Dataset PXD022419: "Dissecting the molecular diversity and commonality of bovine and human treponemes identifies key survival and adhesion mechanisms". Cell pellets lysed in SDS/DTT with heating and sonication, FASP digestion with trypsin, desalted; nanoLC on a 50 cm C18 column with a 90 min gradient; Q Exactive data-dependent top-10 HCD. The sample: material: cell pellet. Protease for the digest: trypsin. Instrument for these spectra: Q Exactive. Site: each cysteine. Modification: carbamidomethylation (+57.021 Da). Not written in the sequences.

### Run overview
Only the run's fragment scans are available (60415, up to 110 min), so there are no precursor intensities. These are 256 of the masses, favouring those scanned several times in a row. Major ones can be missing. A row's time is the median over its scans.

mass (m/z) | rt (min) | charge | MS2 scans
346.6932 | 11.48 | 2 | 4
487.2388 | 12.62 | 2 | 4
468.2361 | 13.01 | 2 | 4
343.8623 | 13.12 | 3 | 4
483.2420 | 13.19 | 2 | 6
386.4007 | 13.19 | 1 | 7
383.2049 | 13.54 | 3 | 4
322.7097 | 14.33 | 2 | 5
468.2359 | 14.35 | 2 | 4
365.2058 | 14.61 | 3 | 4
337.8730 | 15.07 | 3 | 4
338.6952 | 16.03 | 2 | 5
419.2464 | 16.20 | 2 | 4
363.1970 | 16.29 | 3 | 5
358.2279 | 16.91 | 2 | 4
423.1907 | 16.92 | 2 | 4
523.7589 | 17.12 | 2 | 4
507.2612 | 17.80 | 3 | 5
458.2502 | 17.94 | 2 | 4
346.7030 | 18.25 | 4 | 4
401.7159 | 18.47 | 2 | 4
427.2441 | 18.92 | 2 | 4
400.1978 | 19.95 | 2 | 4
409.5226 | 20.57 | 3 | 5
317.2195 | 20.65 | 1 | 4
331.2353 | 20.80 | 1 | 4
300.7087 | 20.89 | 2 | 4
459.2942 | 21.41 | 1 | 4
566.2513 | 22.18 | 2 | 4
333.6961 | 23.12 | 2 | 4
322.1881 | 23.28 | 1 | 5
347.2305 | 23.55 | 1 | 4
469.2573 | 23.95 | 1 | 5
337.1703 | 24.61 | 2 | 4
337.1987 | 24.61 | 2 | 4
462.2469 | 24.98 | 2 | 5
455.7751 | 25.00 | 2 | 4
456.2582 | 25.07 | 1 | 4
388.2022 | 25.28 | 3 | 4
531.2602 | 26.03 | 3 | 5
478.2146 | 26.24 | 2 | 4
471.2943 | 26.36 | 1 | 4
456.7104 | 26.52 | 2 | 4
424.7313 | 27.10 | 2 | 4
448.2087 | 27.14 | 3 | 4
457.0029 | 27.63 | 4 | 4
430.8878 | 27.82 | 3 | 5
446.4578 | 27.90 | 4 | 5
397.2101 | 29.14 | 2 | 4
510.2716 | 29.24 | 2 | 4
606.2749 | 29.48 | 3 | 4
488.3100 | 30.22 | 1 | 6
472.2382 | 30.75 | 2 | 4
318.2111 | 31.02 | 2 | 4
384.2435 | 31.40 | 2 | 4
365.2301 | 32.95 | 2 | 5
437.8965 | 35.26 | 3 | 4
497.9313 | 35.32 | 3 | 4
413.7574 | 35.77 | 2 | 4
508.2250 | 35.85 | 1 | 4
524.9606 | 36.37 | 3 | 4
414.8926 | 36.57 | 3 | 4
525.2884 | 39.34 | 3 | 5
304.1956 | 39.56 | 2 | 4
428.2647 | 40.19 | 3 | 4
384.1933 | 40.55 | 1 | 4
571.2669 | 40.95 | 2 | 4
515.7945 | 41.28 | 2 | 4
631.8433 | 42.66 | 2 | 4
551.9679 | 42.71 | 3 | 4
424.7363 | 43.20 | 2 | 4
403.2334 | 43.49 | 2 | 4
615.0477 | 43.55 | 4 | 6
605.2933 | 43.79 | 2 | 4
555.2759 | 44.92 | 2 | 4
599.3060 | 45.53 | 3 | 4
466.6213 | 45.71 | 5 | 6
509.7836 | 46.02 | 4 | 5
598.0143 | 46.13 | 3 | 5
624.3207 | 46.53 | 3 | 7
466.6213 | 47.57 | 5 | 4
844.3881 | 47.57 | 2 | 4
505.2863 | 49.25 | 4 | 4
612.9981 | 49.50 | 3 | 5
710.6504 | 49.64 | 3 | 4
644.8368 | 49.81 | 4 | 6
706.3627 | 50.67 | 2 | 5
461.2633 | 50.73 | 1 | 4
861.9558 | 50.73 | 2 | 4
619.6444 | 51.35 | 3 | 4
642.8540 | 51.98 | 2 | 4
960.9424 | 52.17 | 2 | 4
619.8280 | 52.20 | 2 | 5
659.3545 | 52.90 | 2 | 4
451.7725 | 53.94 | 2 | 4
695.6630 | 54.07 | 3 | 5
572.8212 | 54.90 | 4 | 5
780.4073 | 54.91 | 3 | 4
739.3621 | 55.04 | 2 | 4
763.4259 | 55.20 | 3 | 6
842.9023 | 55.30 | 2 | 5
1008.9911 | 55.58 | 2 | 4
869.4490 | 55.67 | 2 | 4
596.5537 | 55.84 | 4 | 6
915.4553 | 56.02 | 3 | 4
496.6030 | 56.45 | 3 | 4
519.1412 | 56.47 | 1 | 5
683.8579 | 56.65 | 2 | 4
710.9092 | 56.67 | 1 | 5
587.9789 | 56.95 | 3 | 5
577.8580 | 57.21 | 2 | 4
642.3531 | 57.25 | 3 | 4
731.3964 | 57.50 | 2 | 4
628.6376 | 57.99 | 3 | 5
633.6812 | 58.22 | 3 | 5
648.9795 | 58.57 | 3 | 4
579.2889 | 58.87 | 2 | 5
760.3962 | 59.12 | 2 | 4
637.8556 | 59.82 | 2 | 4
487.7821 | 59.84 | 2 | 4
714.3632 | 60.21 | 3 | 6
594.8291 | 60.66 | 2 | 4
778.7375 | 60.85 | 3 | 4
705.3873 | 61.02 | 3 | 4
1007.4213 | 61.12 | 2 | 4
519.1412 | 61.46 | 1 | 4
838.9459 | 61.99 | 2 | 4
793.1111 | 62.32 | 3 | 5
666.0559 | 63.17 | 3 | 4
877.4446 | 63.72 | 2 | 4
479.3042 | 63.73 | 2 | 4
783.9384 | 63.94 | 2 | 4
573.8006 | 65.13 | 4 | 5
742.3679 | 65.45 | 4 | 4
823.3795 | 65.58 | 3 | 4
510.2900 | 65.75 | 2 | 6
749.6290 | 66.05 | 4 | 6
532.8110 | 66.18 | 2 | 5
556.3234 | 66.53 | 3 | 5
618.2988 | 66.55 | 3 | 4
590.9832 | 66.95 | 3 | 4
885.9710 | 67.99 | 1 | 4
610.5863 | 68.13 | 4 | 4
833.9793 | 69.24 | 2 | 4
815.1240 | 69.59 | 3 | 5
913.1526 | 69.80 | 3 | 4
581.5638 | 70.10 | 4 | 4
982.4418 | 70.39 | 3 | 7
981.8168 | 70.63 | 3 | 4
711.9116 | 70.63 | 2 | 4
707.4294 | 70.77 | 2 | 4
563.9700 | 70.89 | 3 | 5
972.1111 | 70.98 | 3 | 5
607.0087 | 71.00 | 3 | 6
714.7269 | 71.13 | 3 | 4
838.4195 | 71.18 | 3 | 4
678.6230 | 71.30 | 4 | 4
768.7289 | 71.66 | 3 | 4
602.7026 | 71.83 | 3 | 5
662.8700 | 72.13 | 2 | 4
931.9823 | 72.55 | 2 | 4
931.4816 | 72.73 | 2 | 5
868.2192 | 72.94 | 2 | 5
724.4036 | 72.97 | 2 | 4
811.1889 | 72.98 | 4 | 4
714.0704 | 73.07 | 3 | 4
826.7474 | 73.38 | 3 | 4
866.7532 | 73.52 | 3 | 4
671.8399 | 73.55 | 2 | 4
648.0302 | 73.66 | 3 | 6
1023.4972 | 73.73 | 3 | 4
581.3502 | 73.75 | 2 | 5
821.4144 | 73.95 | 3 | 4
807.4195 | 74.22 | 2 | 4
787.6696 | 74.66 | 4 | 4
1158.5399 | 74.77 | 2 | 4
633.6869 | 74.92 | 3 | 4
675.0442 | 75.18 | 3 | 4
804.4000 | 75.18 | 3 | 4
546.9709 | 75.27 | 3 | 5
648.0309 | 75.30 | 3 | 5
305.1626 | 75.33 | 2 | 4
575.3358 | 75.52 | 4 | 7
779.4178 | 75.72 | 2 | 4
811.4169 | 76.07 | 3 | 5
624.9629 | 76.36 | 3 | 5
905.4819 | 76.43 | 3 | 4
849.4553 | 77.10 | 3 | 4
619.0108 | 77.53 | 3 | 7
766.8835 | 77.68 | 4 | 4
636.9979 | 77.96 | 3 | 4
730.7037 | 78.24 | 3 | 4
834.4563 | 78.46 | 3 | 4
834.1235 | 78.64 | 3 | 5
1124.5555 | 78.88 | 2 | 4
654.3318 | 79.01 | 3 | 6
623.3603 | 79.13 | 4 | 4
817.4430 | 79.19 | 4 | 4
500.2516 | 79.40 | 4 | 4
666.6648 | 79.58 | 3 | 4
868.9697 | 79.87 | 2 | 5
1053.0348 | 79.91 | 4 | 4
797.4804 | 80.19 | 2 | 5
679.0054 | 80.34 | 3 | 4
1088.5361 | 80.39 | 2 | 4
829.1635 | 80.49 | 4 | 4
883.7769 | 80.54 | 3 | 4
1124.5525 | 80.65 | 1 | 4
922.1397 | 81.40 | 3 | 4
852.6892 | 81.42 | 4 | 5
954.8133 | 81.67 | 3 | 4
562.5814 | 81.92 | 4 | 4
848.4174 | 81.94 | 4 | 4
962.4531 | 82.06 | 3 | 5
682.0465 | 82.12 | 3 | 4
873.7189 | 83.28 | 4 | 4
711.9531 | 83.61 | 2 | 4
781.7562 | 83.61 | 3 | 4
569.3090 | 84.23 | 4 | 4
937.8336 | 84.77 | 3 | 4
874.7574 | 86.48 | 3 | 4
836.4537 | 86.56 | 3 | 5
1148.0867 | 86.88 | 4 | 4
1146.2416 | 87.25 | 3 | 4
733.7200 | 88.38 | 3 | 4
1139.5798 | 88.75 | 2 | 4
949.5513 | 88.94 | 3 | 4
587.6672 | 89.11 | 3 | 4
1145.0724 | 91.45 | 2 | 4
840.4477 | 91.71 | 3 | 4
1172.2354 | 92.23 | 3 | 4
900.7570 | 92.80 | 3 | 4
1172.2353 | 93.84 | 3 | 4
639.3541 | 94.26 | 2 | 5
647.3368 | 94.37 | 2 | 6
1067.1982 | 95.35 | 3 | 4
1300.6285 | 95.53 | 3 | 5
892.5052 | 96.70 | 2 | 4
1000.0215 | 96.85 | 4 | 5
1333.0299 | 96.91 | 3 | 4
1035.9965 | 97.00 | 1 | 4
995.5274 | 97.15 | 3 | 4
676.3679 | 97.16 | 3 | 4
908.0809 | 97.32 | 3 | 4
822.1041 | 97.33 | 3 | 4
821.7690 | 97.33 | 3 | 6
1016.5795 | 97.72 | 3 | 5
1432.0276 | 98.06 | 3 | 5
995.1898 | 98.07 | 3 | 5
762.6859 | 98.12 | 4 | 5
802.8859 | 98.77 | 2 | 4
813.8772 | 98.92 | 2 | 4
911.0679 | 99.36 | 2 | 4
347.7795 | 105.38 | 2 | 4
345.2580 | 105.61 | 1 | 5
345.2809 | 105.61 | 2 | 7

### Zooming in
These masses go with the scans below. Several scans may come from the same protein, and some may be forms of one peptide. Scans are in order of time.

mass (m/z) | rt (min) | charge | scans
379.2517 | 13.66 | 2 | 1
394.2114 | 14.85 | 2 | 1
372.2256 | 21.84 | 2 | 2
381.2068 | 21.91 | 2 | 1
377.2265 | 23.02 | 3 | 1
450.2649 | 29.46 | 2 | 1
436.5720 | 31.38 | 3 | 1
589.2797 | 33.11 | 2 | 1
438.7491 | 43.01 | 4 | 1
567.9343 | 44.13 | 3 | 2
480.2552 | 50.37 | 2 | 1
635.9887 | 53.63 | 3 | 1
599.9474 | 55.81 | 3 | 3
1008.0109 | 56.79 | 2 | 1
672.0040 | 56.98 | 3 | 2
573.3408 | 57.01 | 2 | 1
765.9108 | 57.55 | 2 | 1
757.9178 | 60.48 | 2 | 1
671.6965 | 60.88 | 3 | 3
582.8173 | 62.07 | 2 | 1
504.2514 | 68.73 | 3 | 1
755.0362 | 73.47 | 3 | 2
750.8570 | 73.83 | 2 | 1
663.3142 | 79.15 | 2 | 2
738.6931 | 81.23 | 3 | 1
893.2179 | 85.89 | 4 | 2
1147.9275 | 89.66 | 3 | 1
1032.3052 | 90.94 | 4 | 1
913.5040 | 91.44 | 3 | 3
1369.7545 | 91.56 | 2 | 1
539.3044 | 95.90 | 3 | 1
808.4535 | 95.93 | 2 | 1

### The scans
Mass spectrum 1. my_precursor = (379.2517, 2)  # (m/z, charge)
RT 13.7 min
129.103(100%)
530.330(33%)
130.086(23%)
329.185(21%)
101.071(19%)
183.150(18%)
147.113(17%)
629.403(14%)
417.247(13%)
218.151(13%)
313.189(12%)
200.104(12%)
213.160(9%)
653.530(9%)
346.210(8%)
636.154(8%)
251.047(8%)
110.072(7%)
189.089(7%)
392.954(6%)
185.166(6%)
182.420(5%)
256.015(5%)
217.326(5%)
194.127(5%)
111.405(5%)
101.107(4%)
Fragment matches:
101.07  Q immonium
101.11  a1
129.10  y1-H2O
130.09  y1-NH3
147.11  y1
218.15  y2
313.19  LAQ internal
329.19  y3-NH3
346.21  y3
417.25  y4
530.33  y5
629.40  y6
Proposed sequence: KVLAQAK
How sure: high

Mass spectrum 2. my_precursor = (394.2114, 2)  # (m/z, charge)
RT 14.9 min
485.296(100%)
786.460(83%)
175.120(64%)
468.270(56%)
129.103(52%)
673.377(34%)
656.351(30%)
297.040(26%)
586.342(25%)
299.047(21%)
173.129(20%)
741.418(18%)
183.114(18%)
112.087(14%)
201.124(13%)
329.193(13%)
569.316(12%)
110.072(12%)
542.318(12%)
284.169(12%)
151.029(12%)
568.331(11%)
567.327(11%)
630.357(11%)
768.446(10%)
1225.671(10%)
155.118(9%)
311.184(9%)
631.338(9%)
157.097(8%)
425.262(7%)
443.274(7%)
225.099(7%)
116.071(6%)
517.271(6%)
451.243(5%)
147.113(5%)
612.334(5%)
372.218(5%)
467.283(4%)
Fragment matches:
110.07  H immonium
129.10  a2
147.11  y1
157.10  b2
284.17  y2
567.33  y5-CH4SO
Proposed sequence: GVM[Oxidation]LSHK
How sure: fairly high

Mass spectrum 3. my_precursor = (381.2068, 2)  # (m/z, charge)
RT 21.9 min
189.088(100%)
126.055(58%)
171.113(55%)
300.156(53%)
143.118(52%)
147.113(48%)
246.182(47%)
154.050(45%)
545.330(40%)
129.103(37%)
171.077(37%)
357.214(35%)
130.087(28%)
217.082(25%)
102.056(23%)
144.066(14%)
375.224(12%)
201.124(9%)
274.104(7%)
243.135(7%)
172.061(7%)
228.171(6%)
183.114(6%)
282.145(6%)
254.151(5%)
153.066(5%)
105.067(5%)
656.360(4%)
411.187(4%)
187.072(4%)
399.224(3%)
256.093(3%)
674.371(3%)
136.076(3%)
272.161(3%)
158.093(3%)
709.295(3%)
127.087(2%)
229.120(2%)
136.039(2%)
Fragment matches:
102.06  E immonium
129.10  y1-H2O
130.09  y1-NH3
143.12  GI-CO internal
147.11  y1
171.11  GI internal
187.07  EG internal
189.09  a2
201.12  EV-CO internal
217.08  b2
228.17  y2-H2O
229.12  EV internal
243.14  IE internal
246.18  y2
256.09  b3-H2O
274.10  b3
282.15  EGI-H2O internal
300.16  EGI internal
357.21  y3-H2O
375.22  y3
399.22  GIEV internal
545.33  y5
656.36  y6-H2O
674.37  y6
Proposed sequence: SEGIEVK
How sure: high

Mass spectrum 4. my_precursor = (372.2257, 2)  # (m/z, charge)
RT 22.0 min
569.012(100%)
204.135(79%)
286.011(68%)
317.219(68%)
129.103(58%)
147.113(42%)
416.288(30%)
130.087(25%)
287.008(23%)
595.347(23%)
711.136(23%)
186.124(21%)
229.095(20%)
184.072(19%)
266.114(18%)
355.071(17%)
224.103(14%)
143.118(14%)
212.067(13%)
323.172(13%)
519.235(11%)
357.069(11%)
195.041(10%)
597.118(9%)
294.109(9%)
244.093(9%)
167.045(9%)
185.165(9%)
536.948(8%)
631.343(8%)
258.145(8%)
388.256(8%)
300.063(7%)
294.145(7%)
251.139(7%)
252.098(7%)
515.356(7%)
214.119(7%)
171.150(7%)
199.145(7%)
Fragment matches:
129.10  y1-H2O
130.09  y1-NH3
147.11  y1
186.12  y2-H2O
204.14  y2
212.07  b2-NH3
229.10  b2
317.22  y3
416.29  y4
515.36  y5
Proposed sequence: NNVVLGK
How sure: high

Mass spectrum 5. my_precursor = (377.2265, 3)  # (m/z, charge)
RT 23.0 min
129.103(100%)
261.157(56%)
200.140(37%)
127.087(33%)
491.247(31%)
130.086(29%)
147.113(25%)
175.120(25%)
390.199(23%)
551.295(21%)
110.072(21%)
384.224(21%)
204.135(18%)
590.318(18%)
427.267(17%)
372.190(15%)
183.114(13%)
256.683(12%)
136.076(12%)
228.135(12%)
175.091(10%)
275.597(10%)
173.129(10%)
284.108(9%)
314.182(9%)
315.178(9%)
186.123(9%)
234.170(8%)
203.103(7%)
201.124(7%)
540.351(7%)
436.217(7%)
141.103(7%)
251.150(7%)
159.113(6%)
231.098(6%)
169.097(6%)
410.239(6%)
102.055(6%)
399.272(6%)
Fragment matches:
102.06  E immonium
129.10  y1-H2O
130.09  y1-NH3
147.11  y1
173.13  VT-CO internal
183.11  b2-NH3
186.12  y2-H2O
200.14  b2
201.12  VT internal
203.10  TE-CO internal
204.14  y2
228.14  NL internal
231.10  TE internal
261.16  y3
314.18  b3
372.19  y4-H2O
390.20  y4
399.27  a4
410.24  b4-NH3
427.27  b4
491.25  y5
540.35  b5
590.32  y6
Proposed sequence: AKNLIVTEGGK
How sure: high

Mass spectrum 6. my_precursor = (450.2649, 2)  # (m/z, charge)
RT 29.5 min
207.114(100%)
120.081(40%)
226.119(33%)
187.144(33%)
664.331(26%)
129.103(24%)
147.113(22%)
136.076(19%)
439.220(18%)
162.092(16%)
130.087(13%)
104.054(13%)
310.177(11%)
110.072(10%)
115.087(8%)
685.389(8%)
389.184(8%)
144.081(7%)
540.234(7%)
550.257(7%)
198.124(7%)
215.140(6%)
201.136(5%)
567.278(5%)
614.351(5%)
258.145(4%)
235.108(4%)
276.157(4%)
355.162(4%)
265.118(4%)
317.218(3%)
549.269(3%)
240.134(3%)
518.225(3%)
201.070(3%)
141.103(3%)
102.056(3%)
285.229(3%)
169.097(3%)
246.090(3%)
Fragment matches:
102.06  E immonium
129.10  y1-H2O
130.09  y1-NH3
147.11  y1
187.14  a2
215.14  b2
317.22  y3
614.35  y6
685.39  y7
Proposed sequence: TIAPAEGLK
How sure: high

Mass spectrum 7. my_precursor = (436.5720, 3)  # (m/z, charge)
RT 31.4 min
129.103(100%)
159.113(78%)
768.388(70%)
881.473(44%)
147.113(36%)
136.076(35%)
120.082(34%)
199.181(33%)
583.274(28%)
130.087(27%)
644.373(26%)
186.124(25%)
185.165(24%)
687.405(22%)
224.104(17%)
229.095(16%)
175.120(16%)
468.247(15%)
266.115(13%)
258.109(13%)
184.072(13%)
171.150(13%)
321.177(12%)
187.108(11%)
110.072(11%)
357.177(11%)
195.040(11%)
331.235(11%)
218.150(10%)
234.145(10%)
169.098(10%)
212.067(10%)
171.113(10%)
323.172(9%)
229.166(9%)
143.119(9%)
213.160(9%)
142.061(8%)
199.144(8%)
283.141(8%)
Relative to scan 4, the neutral mass is about 564.26 Da heavier. Recurring here: scan 4's b2 and y1. Shifted by that mass: scan 4's y2 to 768.39 (y7 here), y3 to 881.47 (y8 here).
Fragment matches:
120.08  F immonium
129.10  y1-H2O
130.09  y1-NH3
147.11  y1
212.07  b2-NH3
229.10  b2
234.15  y2
321.18  y3
468.25  y4
583.27  y5
768.39  y7
881.47  y8
Proposed sequence: NNVVLGKDFSSK
How sure: high

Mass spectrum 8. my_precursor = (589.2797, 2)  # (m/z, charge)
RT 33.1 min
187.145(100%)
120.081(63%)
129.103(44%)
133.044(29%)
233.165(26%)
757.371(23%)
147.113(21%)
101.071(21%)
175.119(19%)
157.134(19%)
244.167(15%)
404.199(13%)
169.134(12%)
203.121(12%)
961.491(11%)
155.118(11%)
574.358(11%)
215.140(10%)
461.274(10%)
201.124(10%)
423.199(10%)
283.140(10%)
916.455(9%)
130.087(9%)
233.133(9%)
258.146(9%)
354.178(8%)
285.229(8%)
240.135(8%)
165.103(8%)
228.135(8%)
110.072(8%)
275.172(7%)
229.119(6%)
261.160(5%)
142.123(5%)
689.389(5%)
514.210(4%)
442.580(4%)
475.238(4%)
Fragment matches:
120.08  F immonium
129.10  y1-H2O
130.09  y1-NH3
133.04  C(cam) immonium
147.11  y1
233.17  a2
244.17  y2
261.16  b2
283.14  PNA internal
354.18  PNAA internal
404.20  y3
475.24  y4
514.21  PNAAC internal
757.37  y7
Proposed sequence: LFCPNAACPK
How sure: high

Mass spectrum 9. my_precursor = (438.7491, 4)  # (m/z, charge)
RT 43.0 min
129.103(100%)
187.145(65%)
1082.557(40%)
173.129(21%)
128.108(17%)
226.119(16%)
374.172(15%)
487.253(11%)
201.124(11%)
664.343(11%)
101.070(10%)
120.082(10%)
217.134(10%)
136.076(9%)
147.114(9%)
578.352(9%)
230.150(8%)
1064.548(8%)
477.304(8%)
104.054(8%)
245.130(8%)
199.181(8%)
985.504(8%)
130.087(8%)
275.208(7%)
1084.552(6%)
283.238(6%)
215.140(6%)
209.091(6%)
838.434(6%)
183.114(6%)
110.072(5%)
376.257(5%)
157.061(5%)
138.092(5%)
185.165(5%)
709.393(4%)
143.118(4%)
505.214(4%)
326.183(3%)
Fragment matches:
104.05  M immonium
120.08  F immonium
129.10  y1-H2O
130.09  y1-NH3
147.11  y1
173.13  a2
183.11  b2-H2O
201.12  b2
230.15  y4-H2O²⁺
275.21  y2
374.17  PFE internal
376.26  y3
477.30  y4
505.21  PFEM internal
578.35  y5
709.39  y6
838.43  y7
985.50  y8
1064.55  y9-H2O
1082.56  y9
Proposed sequence: VTILDKPFEMTTTKK
How sure: high

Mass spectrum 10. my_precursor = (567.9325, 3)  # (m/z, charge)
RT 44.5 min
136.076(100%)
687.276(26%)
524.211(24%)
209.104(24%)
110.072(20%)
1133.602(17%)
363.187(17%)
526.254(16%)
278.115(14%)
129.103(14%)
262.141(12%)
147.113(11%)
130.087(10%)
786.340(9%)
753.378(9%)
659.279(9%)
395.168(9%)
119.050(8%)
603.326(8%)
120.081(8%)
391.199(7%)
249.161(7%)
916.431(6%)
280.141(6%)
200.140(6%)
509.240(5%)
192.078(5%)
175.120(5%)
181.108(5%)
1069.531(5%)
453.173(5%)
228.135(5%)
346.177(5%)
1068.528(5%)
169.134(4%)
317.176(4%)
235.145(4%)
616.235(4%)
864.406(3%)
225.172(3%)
Fragment matches:
110.07  H immonium
129.10  y1-H2O
130.09  y1-NH3
136.08  Y immonium
147.11  y1
181.11  a2
200.14  NL-CO internal
209.10  b2
228.14  NL internal
262.14  y2
278.12  YN internal
280.14  b3
363.19  y3
391.20  YNL internal
395.17  b4
453.17  HADE internal
524.21  b5
526.25  y4
659.28  a6
687.28  b6
753.38  y6
786.34  b7
916.43  y7
Proposed sequence: AHADEYVYNLYTDK
How sure: high

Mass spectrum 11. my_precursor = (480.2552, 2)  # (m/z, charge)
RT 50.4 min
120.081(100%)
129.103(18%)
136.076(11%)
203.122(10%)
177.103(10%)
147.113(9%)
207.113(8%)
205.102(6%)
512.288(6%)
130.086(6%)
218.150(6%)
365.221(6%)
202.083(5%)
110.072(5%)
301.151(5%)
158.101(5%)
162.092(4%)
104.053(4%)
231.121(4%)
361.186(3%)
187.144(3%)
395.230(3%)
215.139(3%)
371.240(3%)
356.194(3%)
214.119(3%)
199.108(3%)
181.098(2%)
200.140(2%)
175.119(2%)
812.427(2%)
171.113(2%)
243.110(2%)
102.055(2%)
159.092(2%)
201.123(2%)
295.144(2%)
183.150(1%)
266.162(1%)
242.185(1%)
Fragment matches:
120.08  F immonium
129.10  y1-H2O
130.09  y1-NH3
147.11  y1
200.14  y2-H2O
201.12  y2-NH3
202.08  SN internal
207.11  a2
214.12  NV internal
218.15  y2
295.14  FF internal
301.15  SNV internal
361.19  NVF internal
365.22  y3
512.29  y4
812.43  y7
Proposed sequence: FSNVFFAK
How sure: high

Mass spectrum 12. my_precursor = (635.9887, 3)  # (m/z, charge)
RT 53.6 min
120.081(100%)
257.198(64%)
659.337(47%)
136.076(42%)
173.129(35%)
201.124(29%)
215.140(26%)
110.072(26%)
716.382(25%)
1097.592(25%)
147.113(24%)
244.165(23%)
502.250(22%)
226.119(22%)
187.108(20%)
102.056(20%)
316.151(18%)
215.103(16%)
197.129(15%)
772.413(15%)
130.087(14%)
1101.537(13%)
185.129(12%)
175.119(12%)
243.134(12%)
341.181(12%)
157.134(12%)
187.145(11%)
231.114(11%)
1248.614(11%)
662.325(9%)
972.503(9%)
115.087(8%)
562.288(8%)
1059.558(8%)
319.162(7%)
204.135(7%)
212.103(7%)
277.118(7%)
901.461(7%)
Fragment matches:
102.06  E immonium
120.08  F immonium
130.09  y1-NH3
147.11  y1
187.11  y2-NH3
204.14  y2
226.12  b3-H2O
316.15  TVD internal
319.16  y3
341.18  PDK internal
562.29  y5
659.34  y6
772.41  y7
901.46  y8
972.50  y9
1101.54  y10
1248.61  y11
Proposed sequence: GSVTVDVFEAELPDKDGK
How sure: high

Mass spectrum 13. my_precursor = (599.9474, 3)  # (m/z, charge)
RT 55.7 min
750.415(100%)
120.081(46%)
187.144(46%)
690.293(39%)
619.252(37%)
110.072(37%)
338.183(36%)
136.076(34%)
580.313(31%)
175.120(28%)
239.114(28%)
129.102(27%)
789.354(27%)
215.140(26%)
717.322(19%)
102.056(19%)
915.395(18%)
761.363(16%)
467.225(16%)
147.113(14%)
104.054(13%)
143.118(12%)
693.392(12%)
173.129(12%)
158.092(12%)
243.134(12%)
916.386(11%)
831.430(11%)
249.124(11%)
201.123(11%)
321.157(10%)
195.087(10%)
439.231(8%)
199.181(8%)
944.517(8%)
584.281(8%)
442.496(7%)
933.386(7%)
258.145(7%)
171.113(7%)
Fragment matches:
102.06  E immonium
104.05  M immonium
129.10  y1-H2O
147.11  y1
258.15  y2-H2O
619.25  b5
690.29  b6
761.36  a7
789.35  b7
Proposed sequence: RSEMDAVLTCMVEEK
How sure: fairly high
Likely also present: HTLSYDESIGLLEYR, 3+, precursor 599.30. Ions: y1 175.12, b2 239.11, y2 338.18, b4 439.23, y3 467.23, y4 580.31, y5 693.39, b6 717.32, y6 750.42

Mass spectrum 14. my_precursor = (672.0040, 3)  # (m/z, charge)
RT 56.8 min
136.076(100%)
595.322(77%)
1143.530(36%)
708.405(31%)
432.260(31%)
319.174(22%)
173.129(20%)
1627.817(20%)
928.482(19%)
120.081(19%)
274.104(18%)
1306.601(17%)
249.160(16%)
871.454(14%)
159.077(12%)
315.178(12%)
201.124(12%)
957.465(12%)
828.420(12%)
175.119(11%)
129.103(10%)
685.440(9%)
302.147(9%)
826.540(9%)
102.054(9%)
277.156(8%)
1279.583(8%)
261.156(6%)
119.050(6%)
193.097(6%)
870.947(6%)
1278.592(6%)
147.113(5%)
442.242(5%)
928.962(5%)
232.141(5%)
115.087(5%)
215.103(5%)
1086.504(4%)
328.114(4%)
Fragment matches:
102.05  E immonium
136.08  Y immonium
159.08  b2
173.13  LS-CO internal
175.12  y1
201.12  LS internal
232.14  y2
249.16  YL-CO internal
274.10  b3
277.16  YL internal
302.15  y3-NH3
319.17  y3
432.26  y4
442.24  DIGR internal
595.32  y5
708.41  y6
828.42  b8
870.95  y15²⁺
928.48  y8
957.47  b9
1086.50  b10
1143.53  b11
1278.59  a12
1306.60  b12
1627.82  y14
Proposed sequence: TGDIGRLDEEGYLYLSGR
How sure: high

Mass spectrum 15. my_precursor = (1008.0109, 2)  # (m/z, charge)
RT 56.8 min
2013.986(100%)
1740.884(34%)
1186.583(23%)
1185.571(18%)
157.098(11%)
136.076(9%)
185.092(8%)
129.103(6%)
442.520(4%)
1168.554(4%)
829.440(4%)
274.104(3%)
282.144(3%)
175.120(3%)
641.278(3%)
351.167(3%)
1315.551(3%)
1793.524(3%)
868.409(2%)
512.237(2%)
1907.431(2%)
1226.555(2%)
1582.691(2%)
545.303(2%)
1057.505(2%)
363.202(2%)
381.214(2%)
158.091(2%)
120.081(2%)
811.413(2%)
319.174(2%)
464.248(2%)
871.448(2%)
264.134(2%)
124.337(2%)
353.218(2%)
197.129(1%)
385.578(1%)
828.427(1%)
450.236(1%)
Fragment matches:
136.08  Y immonium
158.09  y1-NH3
175.12  y1
274.10  b3
319.17  y3
828.43  b8
1168.55  y10-H2O
1186.58  y10
1740.88  y15
2013.99  p
Proposed sequence: TGDIGRLDEEGYLYLSGR as its M+1 isotope
How sure: low

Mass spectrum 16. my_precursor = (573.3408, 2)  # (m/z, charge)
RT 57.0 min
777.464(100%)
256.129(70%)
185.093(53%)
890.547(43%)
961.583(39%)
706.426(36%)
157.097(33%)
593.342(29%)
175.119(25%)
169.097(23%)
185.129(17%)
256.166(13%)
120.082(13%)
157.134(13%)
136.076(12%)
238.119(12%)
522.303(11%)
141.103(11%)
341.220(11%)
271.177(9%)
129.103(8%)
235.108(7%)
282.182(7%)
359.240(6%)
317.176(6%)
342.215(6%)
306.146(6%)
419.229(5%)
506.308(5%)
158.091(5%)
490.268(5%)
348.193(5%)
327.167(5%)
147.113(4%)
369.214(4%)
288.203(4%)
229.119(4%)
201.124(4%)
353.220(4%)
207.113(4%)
Fragment matches:
136.08  Y immonium
141.10  PA-CO internal
157.10  a2
157.13  AI-CO internal
158.09  y1-NH3
169.10  PA internal
175.12  y1
185.09  b2
185.13  AI internal
207.11  AY-CO internal
235.11  AY internal
238.12  b3-H2O
256.13  b3
256.17  AIA internal
271.18  y2-NH3
282.18  PAI internal
288.20  y2
306.15  AYA internal
341.22  a4
342.22  y3-NH3
348.19  LAY internal
353.22  PAIA internal
359.24  y3
369.21  b4
419.23  ALAY internal
522.30  y4
593.34  y5
706.43  y6
777.46  y7
890.55  y8
961.58  y9
Proposed sequence: SPAIALAYALR
How sure: high

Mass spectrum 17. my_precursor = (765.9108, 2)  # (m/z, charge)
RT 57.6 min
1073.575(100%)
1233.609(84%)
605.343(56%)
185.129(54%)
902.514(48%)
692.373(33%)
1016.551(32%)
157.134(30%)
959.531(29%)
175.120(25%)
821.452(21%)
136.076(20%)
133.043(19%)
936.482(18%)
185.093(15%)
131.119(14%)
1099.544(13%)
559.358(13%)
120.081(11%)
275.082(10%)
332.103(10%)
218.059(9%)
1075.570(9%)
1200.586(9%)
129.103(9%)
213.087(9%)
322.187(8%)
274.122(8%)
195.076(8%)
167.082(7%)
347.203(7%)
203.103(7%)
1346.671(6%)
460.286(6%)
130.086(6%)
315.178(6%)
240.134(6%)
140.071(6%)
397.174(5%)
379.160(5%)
Fragment matches:
120.08  F immonium
133.04  C(cam) immonium
157.13  a2
167.08  SP-H2O internal
175.12  y1
185.09  SP internal
185.13  b2
218.06  CG internal
274.12  IC internal
275.08  CGG internal
322.19  y2
332.10  CGGG internal
605.34  y5
692.37  y6
902.51  y8
959.53  y9
1016.55  y10
1073.58  y11
1233.61  y12
1346.67  y13
Proposed sequence: IAICGGGPLSPSVFR
How sure: high
Likely also present: ETTTYDFDVLATR, 2+, precursor 766.37. Ions: y3 347.20, y4 460.29, y5 559.36, y7 821.45, y8 936.48, y9 1099.54, y10 1200.59

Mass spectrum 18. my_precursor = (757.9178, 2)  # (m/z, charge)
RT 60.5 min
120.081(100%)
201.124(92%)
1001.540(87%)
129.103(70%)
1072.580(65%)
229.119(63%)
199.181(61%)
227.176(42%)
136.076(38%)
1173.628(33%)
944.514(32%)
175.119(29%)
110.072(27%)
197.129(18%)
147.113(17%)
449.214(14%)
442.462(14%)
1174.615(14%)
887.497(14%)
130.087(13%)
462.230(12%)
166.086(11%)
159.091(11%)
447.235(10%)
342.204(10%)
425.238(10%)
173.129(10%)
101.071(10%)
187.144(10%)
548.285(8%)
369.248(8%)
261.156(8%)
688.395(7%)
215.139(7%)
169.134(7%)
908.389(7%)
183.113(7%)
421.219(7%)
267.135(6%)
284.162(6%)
Fragment matches:
175.12  y1
187.14  LT-CO internal
197.13  LT-H2O internal
199.18  IL-CO internal
201.12  a2
215.14  LT internal
227.18  IL internal
229.12  b2
342.20  b3
369.25  AALL internal
425.24  b4-H2O
462.23  y4
688.40  y6
887.50  y9
944.51  y10
1001.54  y11
1072.58  y12
1173.63  y13
Proposed sequence: DILTAGGGAALLSAER
How sure: high

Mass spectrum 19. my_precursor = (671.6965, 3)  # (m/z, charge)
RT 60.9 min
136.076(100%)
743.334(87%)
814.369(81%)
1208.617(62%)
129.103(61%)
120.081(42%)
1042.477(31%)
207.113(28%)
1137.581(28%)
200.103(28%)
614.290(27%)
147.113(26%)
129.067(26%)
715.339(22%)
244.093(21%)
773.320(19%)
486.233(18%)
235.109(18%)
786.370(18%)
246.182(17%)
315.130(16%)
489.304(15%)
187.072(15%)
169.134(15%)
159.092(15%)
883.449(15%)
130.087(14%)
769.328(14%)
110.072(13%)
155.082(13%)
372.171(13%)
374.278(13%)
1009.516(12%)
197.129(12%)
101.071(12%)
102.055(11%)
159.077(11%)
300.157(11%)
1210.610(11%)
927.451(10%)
Fragment matches:
120.08  F immonium
129.10  y1-H2O
130.09  y1-NH3
136.08  Y immonium
147.11  y1
246.18  y2
489.30  y4
883.45  y8
Proposed sequence: NPVYSFPVLLSSGYKDVK
How sure: low
Likely also present: DDRVQEALDAGAAYAGADEYIDKVK, 4+, precursor 671.58. Ions: y3 374.28, b4 486.23, b5 614.29, b6 743.33, b7 814.37, b8 927.45, y8 1009.52, b9 1042.48, y10 1137.58, y11 1208.62

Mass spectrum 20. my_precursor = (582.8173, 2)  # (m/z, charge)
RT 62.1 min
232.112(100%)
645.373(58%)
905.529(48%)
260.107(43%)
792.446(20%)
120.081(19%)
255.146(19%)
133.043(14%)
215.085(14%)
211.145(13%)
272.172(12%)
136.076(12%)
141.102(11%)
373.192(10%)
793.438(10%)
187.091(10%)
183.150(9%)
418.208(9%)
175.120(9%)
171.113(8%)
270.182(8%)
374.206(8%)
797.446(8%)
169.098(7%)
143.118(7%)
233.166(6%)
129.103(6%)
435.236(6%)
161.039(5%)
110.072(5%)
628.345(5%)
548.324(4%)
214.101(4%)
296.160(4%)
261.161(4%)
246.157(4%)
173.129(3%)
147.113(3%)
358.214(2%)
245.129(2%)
Fragment matches:
120.08  F immonium
133.04  a1
136.08  Y immonium
175.12  y1
183.15  PL-CO internal
211.15  PL internal
232.11  a2
233.17  LF-CO internal
245.13  FP internal
255.15  y2-NH3
260.11  b2
261.16  LF internal
272.17  y2
358.21  LFP internal
373.19  b3
374.21  PLY internal
418.21  y3-NH3
435.24  y3
548.32  y4
628.35  y5-NH3
645.37  y5
792.45  y6
905.53  y7
Proposed sequence: CVLFPLYPR
How sure: high

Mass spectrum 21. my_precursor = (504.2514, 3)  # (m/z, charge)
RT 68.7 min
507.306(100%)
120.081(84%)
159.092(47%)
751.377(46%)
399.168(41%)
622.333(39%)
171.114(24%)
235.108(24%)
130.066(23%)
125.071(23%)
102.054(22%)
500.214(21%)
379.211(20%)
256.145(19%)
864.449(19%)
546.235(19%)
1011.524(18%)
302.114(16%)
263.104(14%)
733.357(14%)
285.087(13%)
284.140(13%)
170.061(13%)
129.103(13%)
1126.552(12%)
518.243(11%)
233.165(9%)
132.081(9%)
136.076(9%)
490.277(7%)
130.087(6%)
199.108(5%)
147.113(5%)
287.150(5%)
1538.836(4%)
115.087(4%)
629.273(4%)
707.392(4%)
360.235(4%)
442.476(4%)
Fragment matches:
102.05  E immonium
120.08  F immonium
129.10  y1-H2O
130.09  y1-NH3
147.11  y1
159.09  W immonium
171.11  a2
199.11  b2
235.11  DF-CO internal
256.15  PW-CO internal
263.10  DF internal
284.14  PW internal
302.11  WD internal
360.24  y3
399.17  PWD internal
490.28  y4-NH3
500.21  b4
507.31  y4
546.24  PWDF internal
622.33  y5
629.27  b5-H2O
733.36  y6-H2O
751.38  y6
864.45  y7
1011.52  y8
1126.55  y9
Proposed sequence: TPWDFLEDFRGK
How sure: high

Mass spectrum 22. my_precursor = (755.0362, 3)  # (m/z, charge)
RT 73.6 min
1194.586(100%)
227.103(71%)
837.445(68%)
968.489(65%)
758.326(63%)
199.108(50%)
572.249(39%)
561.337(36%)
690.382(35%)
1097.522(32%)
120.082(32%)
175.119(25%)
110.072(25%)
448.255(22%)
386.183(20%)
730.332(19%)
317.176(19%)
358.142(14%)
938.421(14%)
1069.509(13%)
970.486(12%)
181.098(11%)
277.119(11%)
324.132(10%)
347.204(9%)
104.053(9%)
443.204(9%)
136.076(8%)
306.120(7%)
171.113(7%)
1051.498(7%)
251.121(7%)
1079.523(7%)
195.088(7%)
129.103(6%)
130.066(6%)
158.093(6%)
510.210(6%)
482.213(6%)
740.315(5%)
Fragment matches:
104.05  M immonium
110.07  H immonium
120.08  F immonium
158.09  y1-NH3
171.11  PT-CO internal
175.12  y1
181.10  PT-H2O internal
195.09  HG internal
199.11  PT internal
227.10  PE internal
277.12  FE internal
306.12  HGE-H2O internal
324.13  HGE internal
347.20  y3
358.14  PEM internal
386.18  b3
443.20  b4
448.26  y4
510.21  HGEW internal
561.34  y5
572.25  b5
690.38  y6
730.33  a6
740.32  b6-H2O
758.33  b6
837.45  y7
938.42  b8-H2O
968.49  y8
1051.50  b9-H2O
1069.51  b9
1079.52  y9-H2O
1097.52  y9
1194.59  y10
Proposed sequence: TFHGEWPTLPEMFEITTAR
How sure: high

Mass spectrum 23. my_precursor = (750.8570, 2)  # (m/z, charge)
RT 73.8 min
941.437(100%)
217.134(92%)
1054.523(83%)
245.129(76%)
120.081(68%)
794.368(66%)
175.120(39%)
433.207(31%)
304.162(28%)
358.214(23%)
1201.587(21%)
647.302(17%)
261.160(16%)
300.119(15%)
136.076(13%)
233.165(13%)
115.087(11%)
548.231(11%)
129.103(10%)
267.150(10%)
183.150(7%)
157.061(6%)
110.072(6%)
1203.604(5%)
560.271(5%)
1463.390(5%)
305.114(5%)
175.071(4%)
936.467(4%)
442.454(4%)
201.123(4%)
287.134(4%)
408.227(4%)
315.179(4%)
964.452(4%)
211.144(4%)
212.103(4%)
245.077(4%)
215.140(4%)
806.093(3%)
Fragment matches:
120.08  F immonium
175.07  a2
175.12  y1
217.13  PF-CO internal
233.17  FL-CO internal
245.08  DE internal
245.13  PF internal
261.16  FL internal
287.13  y2-NH3
300.12  b3
304.16  y2
358.21  PFL internal
408.23  FLF internal
433.21  y3
548.23  y4
560.27  b5
647.30  y5
794.37  y6
941.44  y7
1054.52  y8
1201.59  y9
Proposed sequence: SDPFLFFVDEER
How sure: high

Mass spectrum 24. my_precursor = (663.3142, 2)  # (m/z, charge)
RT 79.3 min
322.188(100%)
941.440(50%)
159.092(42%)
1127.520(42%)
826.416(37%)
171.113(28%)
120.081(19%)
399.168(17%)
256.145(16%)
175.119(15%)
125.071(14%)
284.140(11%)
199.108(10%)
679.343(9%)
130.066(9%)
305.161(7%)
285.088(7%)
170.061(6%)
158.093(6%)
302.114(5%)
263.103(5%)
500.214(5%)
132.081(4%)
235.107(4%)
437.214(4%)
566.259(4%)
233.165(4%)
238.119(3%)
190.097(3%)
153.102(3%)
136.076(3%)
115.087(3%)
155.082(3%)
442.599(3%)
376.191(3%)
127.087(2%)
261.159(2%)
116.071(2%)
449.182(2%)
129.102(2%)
Relative to scan 21, this peptide measures about 185.12 Da lighter. Recurring here: scan 21's b2 and b4. Shifted by that mass: scan 21's y3 to 175.12 (y1 here), y4 to 322.19 (y2 here), y5 to 437.21 (y3 here), y6 to 566.26 (y4 here), y7 to 679.34 (y5 here).
Fragment matches:
120.08  F immonium
158.09  y1-NH3
159.09  W immonium
171.11  a2
175.12  y1
199.11  b2
233.17  FL-CO internal
235.11  DF-CO internal
256.15  PW-CO internal
261.16  FL internal
263.10  DF internal
284.14  PW internal
302.11  WD internal
305.16  y2-NH3
322.19  y2
399.17  PWD internal
437.21  y3
449.18  WDF internal
500.21  b4
566.26  y4
679.34  y5
826.42  y6
941.44  y7
1127.52  y8
Proposed sequence: TPWDFLEDFR
How sure: high

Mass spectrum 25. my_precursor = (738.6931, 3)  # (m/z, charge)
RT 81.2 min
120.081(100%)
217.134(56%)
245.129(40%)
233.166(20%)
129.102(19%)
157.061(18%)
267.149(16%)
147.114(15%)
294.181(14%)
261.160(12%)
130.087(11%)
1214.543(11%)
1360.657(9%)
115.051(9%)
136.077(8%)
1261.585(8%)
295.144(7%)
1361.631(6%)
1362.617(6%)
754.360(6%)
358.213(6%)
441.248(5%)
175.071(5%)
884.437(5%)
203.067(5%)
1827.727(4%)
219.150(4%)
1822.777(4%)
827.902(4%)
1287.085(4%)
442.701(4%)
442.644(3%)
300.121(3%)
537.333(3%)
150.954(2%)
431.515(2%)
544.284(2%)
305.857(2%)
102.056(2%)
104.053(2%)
Compared with scan 23, the neutral mass is about 713.36 Da heavier. Shared peaks include that scan's b3. Moved by the same mass: scan 23's y4 to 1261.59 (y9 here), y5 to 1360.66 (y10 here).
Fragment matches:
102.06  E immonium
120.08  F immonium
129.10  y1-H2O
130.09  y1-NH3
136.08  Y immonium
147.11  y1
175.07  a2
203.07  b2
217.13  PF-CO internal
233.17  FL-CO internal
245.13  PF internal
261.16  FL internal
267.15  FF-CO internal
294.18  y2
295.14  FF internal
300.12  b3
358.21  PFL internal
441.25  y3
754.36  y11²⁺
827.90  y12²⁺
884.44  y13²⁺
1261.59  y9
1360.66  y10
Proposed sequence: SDPFLFFVDEERYQFFK
How sure: high

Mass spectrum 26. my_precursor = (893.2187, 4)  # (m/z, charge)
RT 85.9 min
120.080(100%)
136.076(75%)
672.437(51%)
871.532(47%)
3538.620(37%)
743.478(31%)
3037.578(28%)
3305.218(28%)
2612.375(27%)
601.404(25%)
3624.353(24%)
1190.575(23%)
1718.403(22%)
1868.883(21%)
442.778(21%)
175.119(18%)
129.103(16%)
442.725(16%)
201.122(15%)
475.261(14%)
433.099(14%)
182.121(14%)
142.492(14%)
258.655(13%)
Fragment matches:
120.08  F immonium
136.08  Y immonium
175.12  y1
201.12  SI internal
601.40  y5
672.44  y6
743.48  y7
871.53  y8
1190.58  b12
3037.58  y27-H2O
Proposed sequence: KGVETEPAFSGSIIDTFEKQEEYIQAASLLLR
How sure: low

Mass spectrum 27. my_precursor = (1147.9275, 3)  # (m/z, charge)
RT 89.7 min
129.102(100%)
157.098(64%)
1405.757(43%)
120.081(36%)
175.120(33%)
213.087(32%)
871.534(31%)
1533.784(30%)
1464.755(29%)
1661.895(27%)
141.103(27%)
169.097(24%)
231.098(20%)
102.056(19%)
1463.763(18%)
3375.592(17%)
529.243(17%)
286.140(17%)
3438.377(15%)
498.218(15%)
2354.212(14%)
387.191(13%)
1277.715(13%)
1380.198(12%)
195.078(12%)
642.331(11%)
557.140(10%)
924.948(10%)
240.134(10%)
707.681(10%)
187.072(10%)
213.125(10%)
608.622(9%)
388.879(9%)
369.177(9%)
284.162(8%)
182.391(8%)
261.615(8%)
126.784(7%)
Fragment matches:
102.06  E immonium
120.08  F immonium
129.10  a2
141.10  PA-CO internal
157.10  b2
169.10  PA internal
175.12  y1
213.09  ET-H2O internal
231.10  ET internal
286.14  b3
369.18  b4-H2O
387.19  b4
498.22  b5-H2O
871.53  y8
1405.76  y12
1463.76  y26²⁺
1661.90  y14
Proposed sequence: GVETEPAFSGSIIDTFEKQEEYIQAASLLLR
How sure: fairly high

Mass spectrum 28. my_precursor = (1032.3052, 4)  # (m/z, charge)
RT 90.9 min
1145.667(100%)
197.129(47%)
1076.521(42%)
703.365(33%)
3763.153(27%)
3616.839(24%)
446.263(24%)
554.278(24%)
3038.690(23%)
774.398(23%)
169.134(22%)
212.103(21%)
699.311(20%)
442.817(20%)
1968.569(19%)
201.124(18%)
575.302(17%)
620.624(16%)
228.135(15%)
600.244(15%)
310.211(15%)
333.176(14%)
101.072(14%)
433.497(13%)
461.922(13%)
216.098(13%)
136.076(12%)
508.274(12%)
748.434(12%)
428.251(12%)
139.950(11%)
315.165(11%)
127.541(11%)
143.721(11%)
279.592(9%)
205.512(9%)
Fragment matches:
101.07  Q immonium
169.13  PV-CO internal
197.13  PV internal
201.12  LS internal
212.10  PN internal
216.10  SQ internal
228.14  NL internal
310.21  IPV internal
315.17  y3-H2O
333.18  y3
428.25  y4-H2O
446.26  y4
554.28  PVIED internal
575.30  y5
600.24  PNMQE internal
699.31  PNMQEV internal
703.37  y7
748.43  b7
774.40  y8
1076.52  y11
1145.67  b11
Proposed sequence: VVVLHEALGNLPNMQEVLSLNIPVIEDISQSAGAELGEK
How sure: low

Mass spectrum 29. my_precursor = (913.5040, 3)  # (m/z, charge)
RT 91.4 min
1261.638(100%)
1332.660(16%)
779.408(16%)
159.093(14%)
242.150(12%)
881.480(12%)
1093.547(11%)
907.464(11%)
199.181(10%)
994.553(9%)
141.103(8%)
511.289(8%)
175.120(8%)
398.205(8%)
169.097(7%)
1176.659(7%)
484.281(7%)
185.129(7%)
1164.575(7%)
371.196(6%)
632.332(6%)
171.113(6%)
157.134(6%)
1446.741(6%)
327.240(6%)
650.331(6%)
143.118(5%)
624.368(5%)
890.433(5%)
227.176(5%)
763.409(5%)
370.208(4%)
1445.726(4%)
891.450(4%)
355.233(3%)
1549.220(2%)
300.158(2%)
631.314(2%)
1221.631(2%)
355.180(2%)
Fragment matches:
141.10  AP-CO internal
143.12  LG-CO internal
157.13  a2
159.09  W immonium
169.10  AP internal
171.11  LG internal
175.12  y1
185.13  b2
199.18  LL-CO internal
227.18  LL internal
242.15  b3
300.16  GLE internal
327.24  a4
355.18  PAW internal
355.23  b4
398.21  PGSGV internal
484.28  b5
511.29  PGSGVL internal
631.31  y10²⁺
632.33  y5
779.41  y6
881.48  b10
890.43  y7-NH3
907.46  y7
994.55  b11
1093.55  y8
1164.58  y9
1176.66  b13-H2O
1261.64  y10
1332.66  y11
1445.73  y12
1446.74  y12 M+1
Proposed sequence: ALGLEPGSGVLLSVLAPAWQFTEVQR
How sure: high

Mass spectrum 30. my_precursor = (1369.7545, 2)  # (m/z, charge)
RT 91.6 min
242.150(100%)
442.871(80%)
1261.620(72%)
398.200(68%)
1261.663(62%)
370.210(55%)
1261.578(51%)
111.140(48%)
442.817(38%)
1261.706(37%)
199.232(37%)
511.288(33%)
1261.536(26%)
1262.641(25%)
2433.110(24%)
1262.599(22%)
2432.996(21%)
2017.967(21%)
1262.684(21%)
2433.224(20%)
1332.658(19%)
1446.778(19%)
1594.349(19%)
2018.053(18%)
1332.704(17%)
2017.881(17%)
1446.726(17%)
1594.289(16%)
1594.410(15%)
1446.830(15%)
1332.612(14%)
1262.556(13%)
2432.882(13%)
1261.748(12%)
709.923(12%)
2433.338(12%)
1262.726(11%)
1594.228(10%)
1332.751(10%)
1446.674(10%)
The same neutral mass as scan 29, at another charge and at about the same time. The peaks in common include that scan's b3, y10 and y11.
Fragment matches:
242.15  b3
1261.62  y10
1332.66  y11
Proposed sequence: ALGLEPGSGVLLSVLAPAWQFTEVQR
How sure: low

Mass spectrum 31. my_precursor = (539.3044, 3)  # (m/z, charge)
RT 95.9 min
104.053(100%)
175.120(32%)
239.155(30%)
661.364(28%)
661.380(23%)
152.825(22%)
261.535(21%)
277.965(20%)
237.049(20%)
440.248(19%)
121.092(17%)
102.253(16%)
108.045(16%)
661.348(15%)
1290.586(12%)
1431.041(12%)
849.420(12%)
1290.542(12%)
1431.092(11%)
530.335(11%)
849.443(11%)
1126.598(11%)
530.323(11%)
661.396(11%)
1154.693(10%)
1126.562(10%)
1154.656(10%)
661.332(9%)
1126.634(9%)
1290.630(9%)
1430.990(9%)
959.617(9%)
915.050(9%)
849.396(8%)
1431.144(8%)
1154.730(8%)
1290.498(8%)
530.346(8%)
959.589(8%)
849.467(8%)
Fragment matches:
104.05  M immonium
175.12  y1
440.25  b4
530.34  y4
661.36  y5
849.44  y7
Proposed sequence: TPIQTIIGMMELLR
How sure: fairly high

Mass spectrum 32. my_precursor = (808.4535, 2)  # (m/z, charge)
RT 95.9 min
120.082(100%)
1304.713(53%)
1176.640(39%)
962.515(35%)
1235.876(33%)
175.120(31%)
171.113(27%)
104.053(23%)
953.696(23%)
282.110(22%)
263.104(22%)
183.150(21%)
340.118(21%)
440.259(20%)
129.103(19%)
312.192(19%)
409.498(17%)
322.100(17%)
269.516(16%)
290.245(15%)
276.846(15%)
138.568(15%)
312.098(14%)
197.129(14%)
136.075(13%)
Fragment matches:
104.05  M immonium
171.11  a2
175.12  y1
312.19  b3
440.26  b4
962.52  y8
1176.64  y10
1304.71  y11
Proposed sequence: TPIQTIIGMMELLR
How sure: fairly high

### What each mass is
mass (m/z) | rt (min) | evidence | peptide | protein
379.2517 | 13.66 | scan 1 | KVLAQAK | AMP-binding enzyme (A0A0B7GU23)
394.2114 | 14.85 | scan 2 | GVM[Oxidation]LSHK | AMP-binding enzyme (A0A0B7GU23)
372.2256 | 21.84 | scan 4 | NNVVLGK | AMP-binding enzyme (A0A0B7GU23)
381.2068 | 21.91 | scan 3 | SEGIEVK | AMP-binding enzyme (A0A0B7GU23)
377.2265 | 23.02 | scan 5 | AKNLIVTEGGK | AMP-binding enzyme (A0A0B7GU23)
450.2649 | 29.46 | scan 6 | TIAPAEGLK | DegT/DnrJ/EryC1/StrS aminotransferase family protein (A0A0B7GPW2)
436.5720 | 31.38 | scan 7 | NNVVLGKDFSSK | AMP-binding enzyme (A0A0B7GU23)
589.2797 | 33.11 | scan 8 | LFCPNAACPK | ligA
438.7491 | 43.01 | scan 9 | VTILDKPFEMTTTKK | AMP-binding enzyme (A0A0B7GU23)
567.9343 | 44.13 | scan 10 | AHADEYVYNLYTDK | AMP-binding enzyme (A0A0B7GU23)
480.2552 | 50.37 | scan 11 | FSNVFFAK | histidine kinase (A0A0B7GWF6)
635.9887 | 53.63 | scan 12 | GSVTVDVFEAELPDKDGK | histidine kinase (A0A0B7GWF6)
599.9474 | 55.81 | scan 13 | RSEMDAVLTCMVEEK | DegT/DnrJ/EryC1/StrS aminotransferase family protein (A0A0B7GPW2)
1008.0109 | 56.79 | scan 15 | TGDIGRLDEEGYLYLSGR as its M+1 isotope (only a guess) | AMP-binding enzyme (A0A0B7GU23), if the peptide is right
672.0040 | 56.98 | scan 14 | TGDIGRLDEEGYLYLSGR | AMP-binding enzyme (A0A0B7GU23)
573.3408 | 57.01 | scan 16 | SPAIALAYALR | DegT/DnrJ/EryC1/StrS aminotransferase family protein (A0A0B7GPW2)
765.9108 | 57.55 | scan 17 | IAICGGGPLSPSVFR | AMP-binding enzyme (A0A0B7GU23)
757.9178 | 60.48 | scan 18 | DILTAGGGAALLSAER | DegT/DnrJ/EryC1/StrS aminotransferase family protein (A0A0B7GPW2)
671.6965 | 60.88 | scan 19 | NPVYSFPVLLSSGYKDVK (uncertain) | DegT/DnrJ/EryC1/StrS aminotransferase family protein (A0A0B7GPW2), if the peptide is right
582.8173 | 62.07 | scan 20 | CVLFPLYPR | DegT/DnrJ/EryC1/StrS aminotransferase family protein (A0A0B7GPW2)
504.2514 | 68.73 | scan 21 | TPWDFLEDFRGK | AMP-binding enzyme (A0A0B7GU23)
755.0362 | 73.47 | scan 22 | TFHGEWPTLPEMFEITTAR | AMP-binding enzyme (A0A0B7GU23)
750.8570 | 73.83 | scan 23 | SDPFLFFVDEER | AMP-binding enzyme (A0A0B7GU23)
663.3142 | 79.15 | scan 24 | TPWDFLEDFR | AMP-binding enzyme (A0A0B7GU23)
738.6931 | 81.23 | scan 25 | SDPFLFFVDEERYQFFK | AMP-binding enzyme (A0A0B7GU23)
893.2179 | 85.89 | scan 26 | KGVETEPAFSGSIIDTFEKQEEYIQAASLLLR (uncertain) | DegT/DnrJ/EryC1/StrS aminotransferase family protein (A0A0B7GPW2), if the peptide is right
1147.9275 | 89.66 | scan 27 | GVETEPAFSGSIIDTFEKQEEYIQAASLLLR | DegT/DnrJ/EryC1/StrS aminotransferase family protein (A0A0B7GPW2)
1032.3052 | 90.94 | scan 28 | VVVLHEALGNLPNMQEVLSLNIPVIEDISQSAGAELGEK (uncertain) | DegT/DnrJ/EryC1/StrS aminotransferase family protein (A0A0B7GPW2), if the peptide is right
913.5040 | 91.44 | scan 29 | ALGLEPGSGVLLSVLAPAWQFTEVQR | DegT/DnrJ/EryC1/StrS aminotransferase family protein (A0A0B7GPW2)
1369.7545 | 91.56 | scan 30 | ALGLEPGSGVLLSVLAPAWQFTEVQR (uncertain) | DegT/DnrJ/EryC1/StrS aminotransferase family protein (A0A0B7GPW2), if the peptide is right
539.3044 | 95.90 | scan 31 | TPIQTIIGMMELLR | histidine kinase (A0A0B7GWF6)
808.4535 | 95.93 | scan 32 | TPIQTIIGMMELLR | histidine kinase (A0A0B7GWF6)

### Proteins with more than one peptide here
- Scans 1, 2, 3, 4, 5, 7, 9, 10, 14, 17, 21, 22, 23, 24 and 25: 15 peptides of AMP-binding enzyme (TPHV1_30059, A0A0B7GU23, Treponema phagedenis). These scans cover residues 5-35, 122-150, 157-170, 197-203, 327-333, 339-353, 441-469, 503-509 and 557-571 of its 575 residues. Scan 15 may belong here too.
- Scans 6, 13, 16, 18, 20, 27 and 29: 7 peptides of DegT/DnrJ/EryC1/StrS aminotransferase family protein (TPHV1_10277, A0A0B7GPW2, Treponema phagedenis). These scans cover residues 12-26, 54-90, 177-192, 251-259 and 284-323 of its 340 residues. Scans 19, 26, 28 and 30 may belong here too.
- Scans 11, 12, 31 and 32: 3 peptides of histidine kinase (TPHV1_170041, A0A0B7GWF6, Treponema phagedenis). These scans cover residues 145-158, 266-283 and 403-410 of its 651 residues.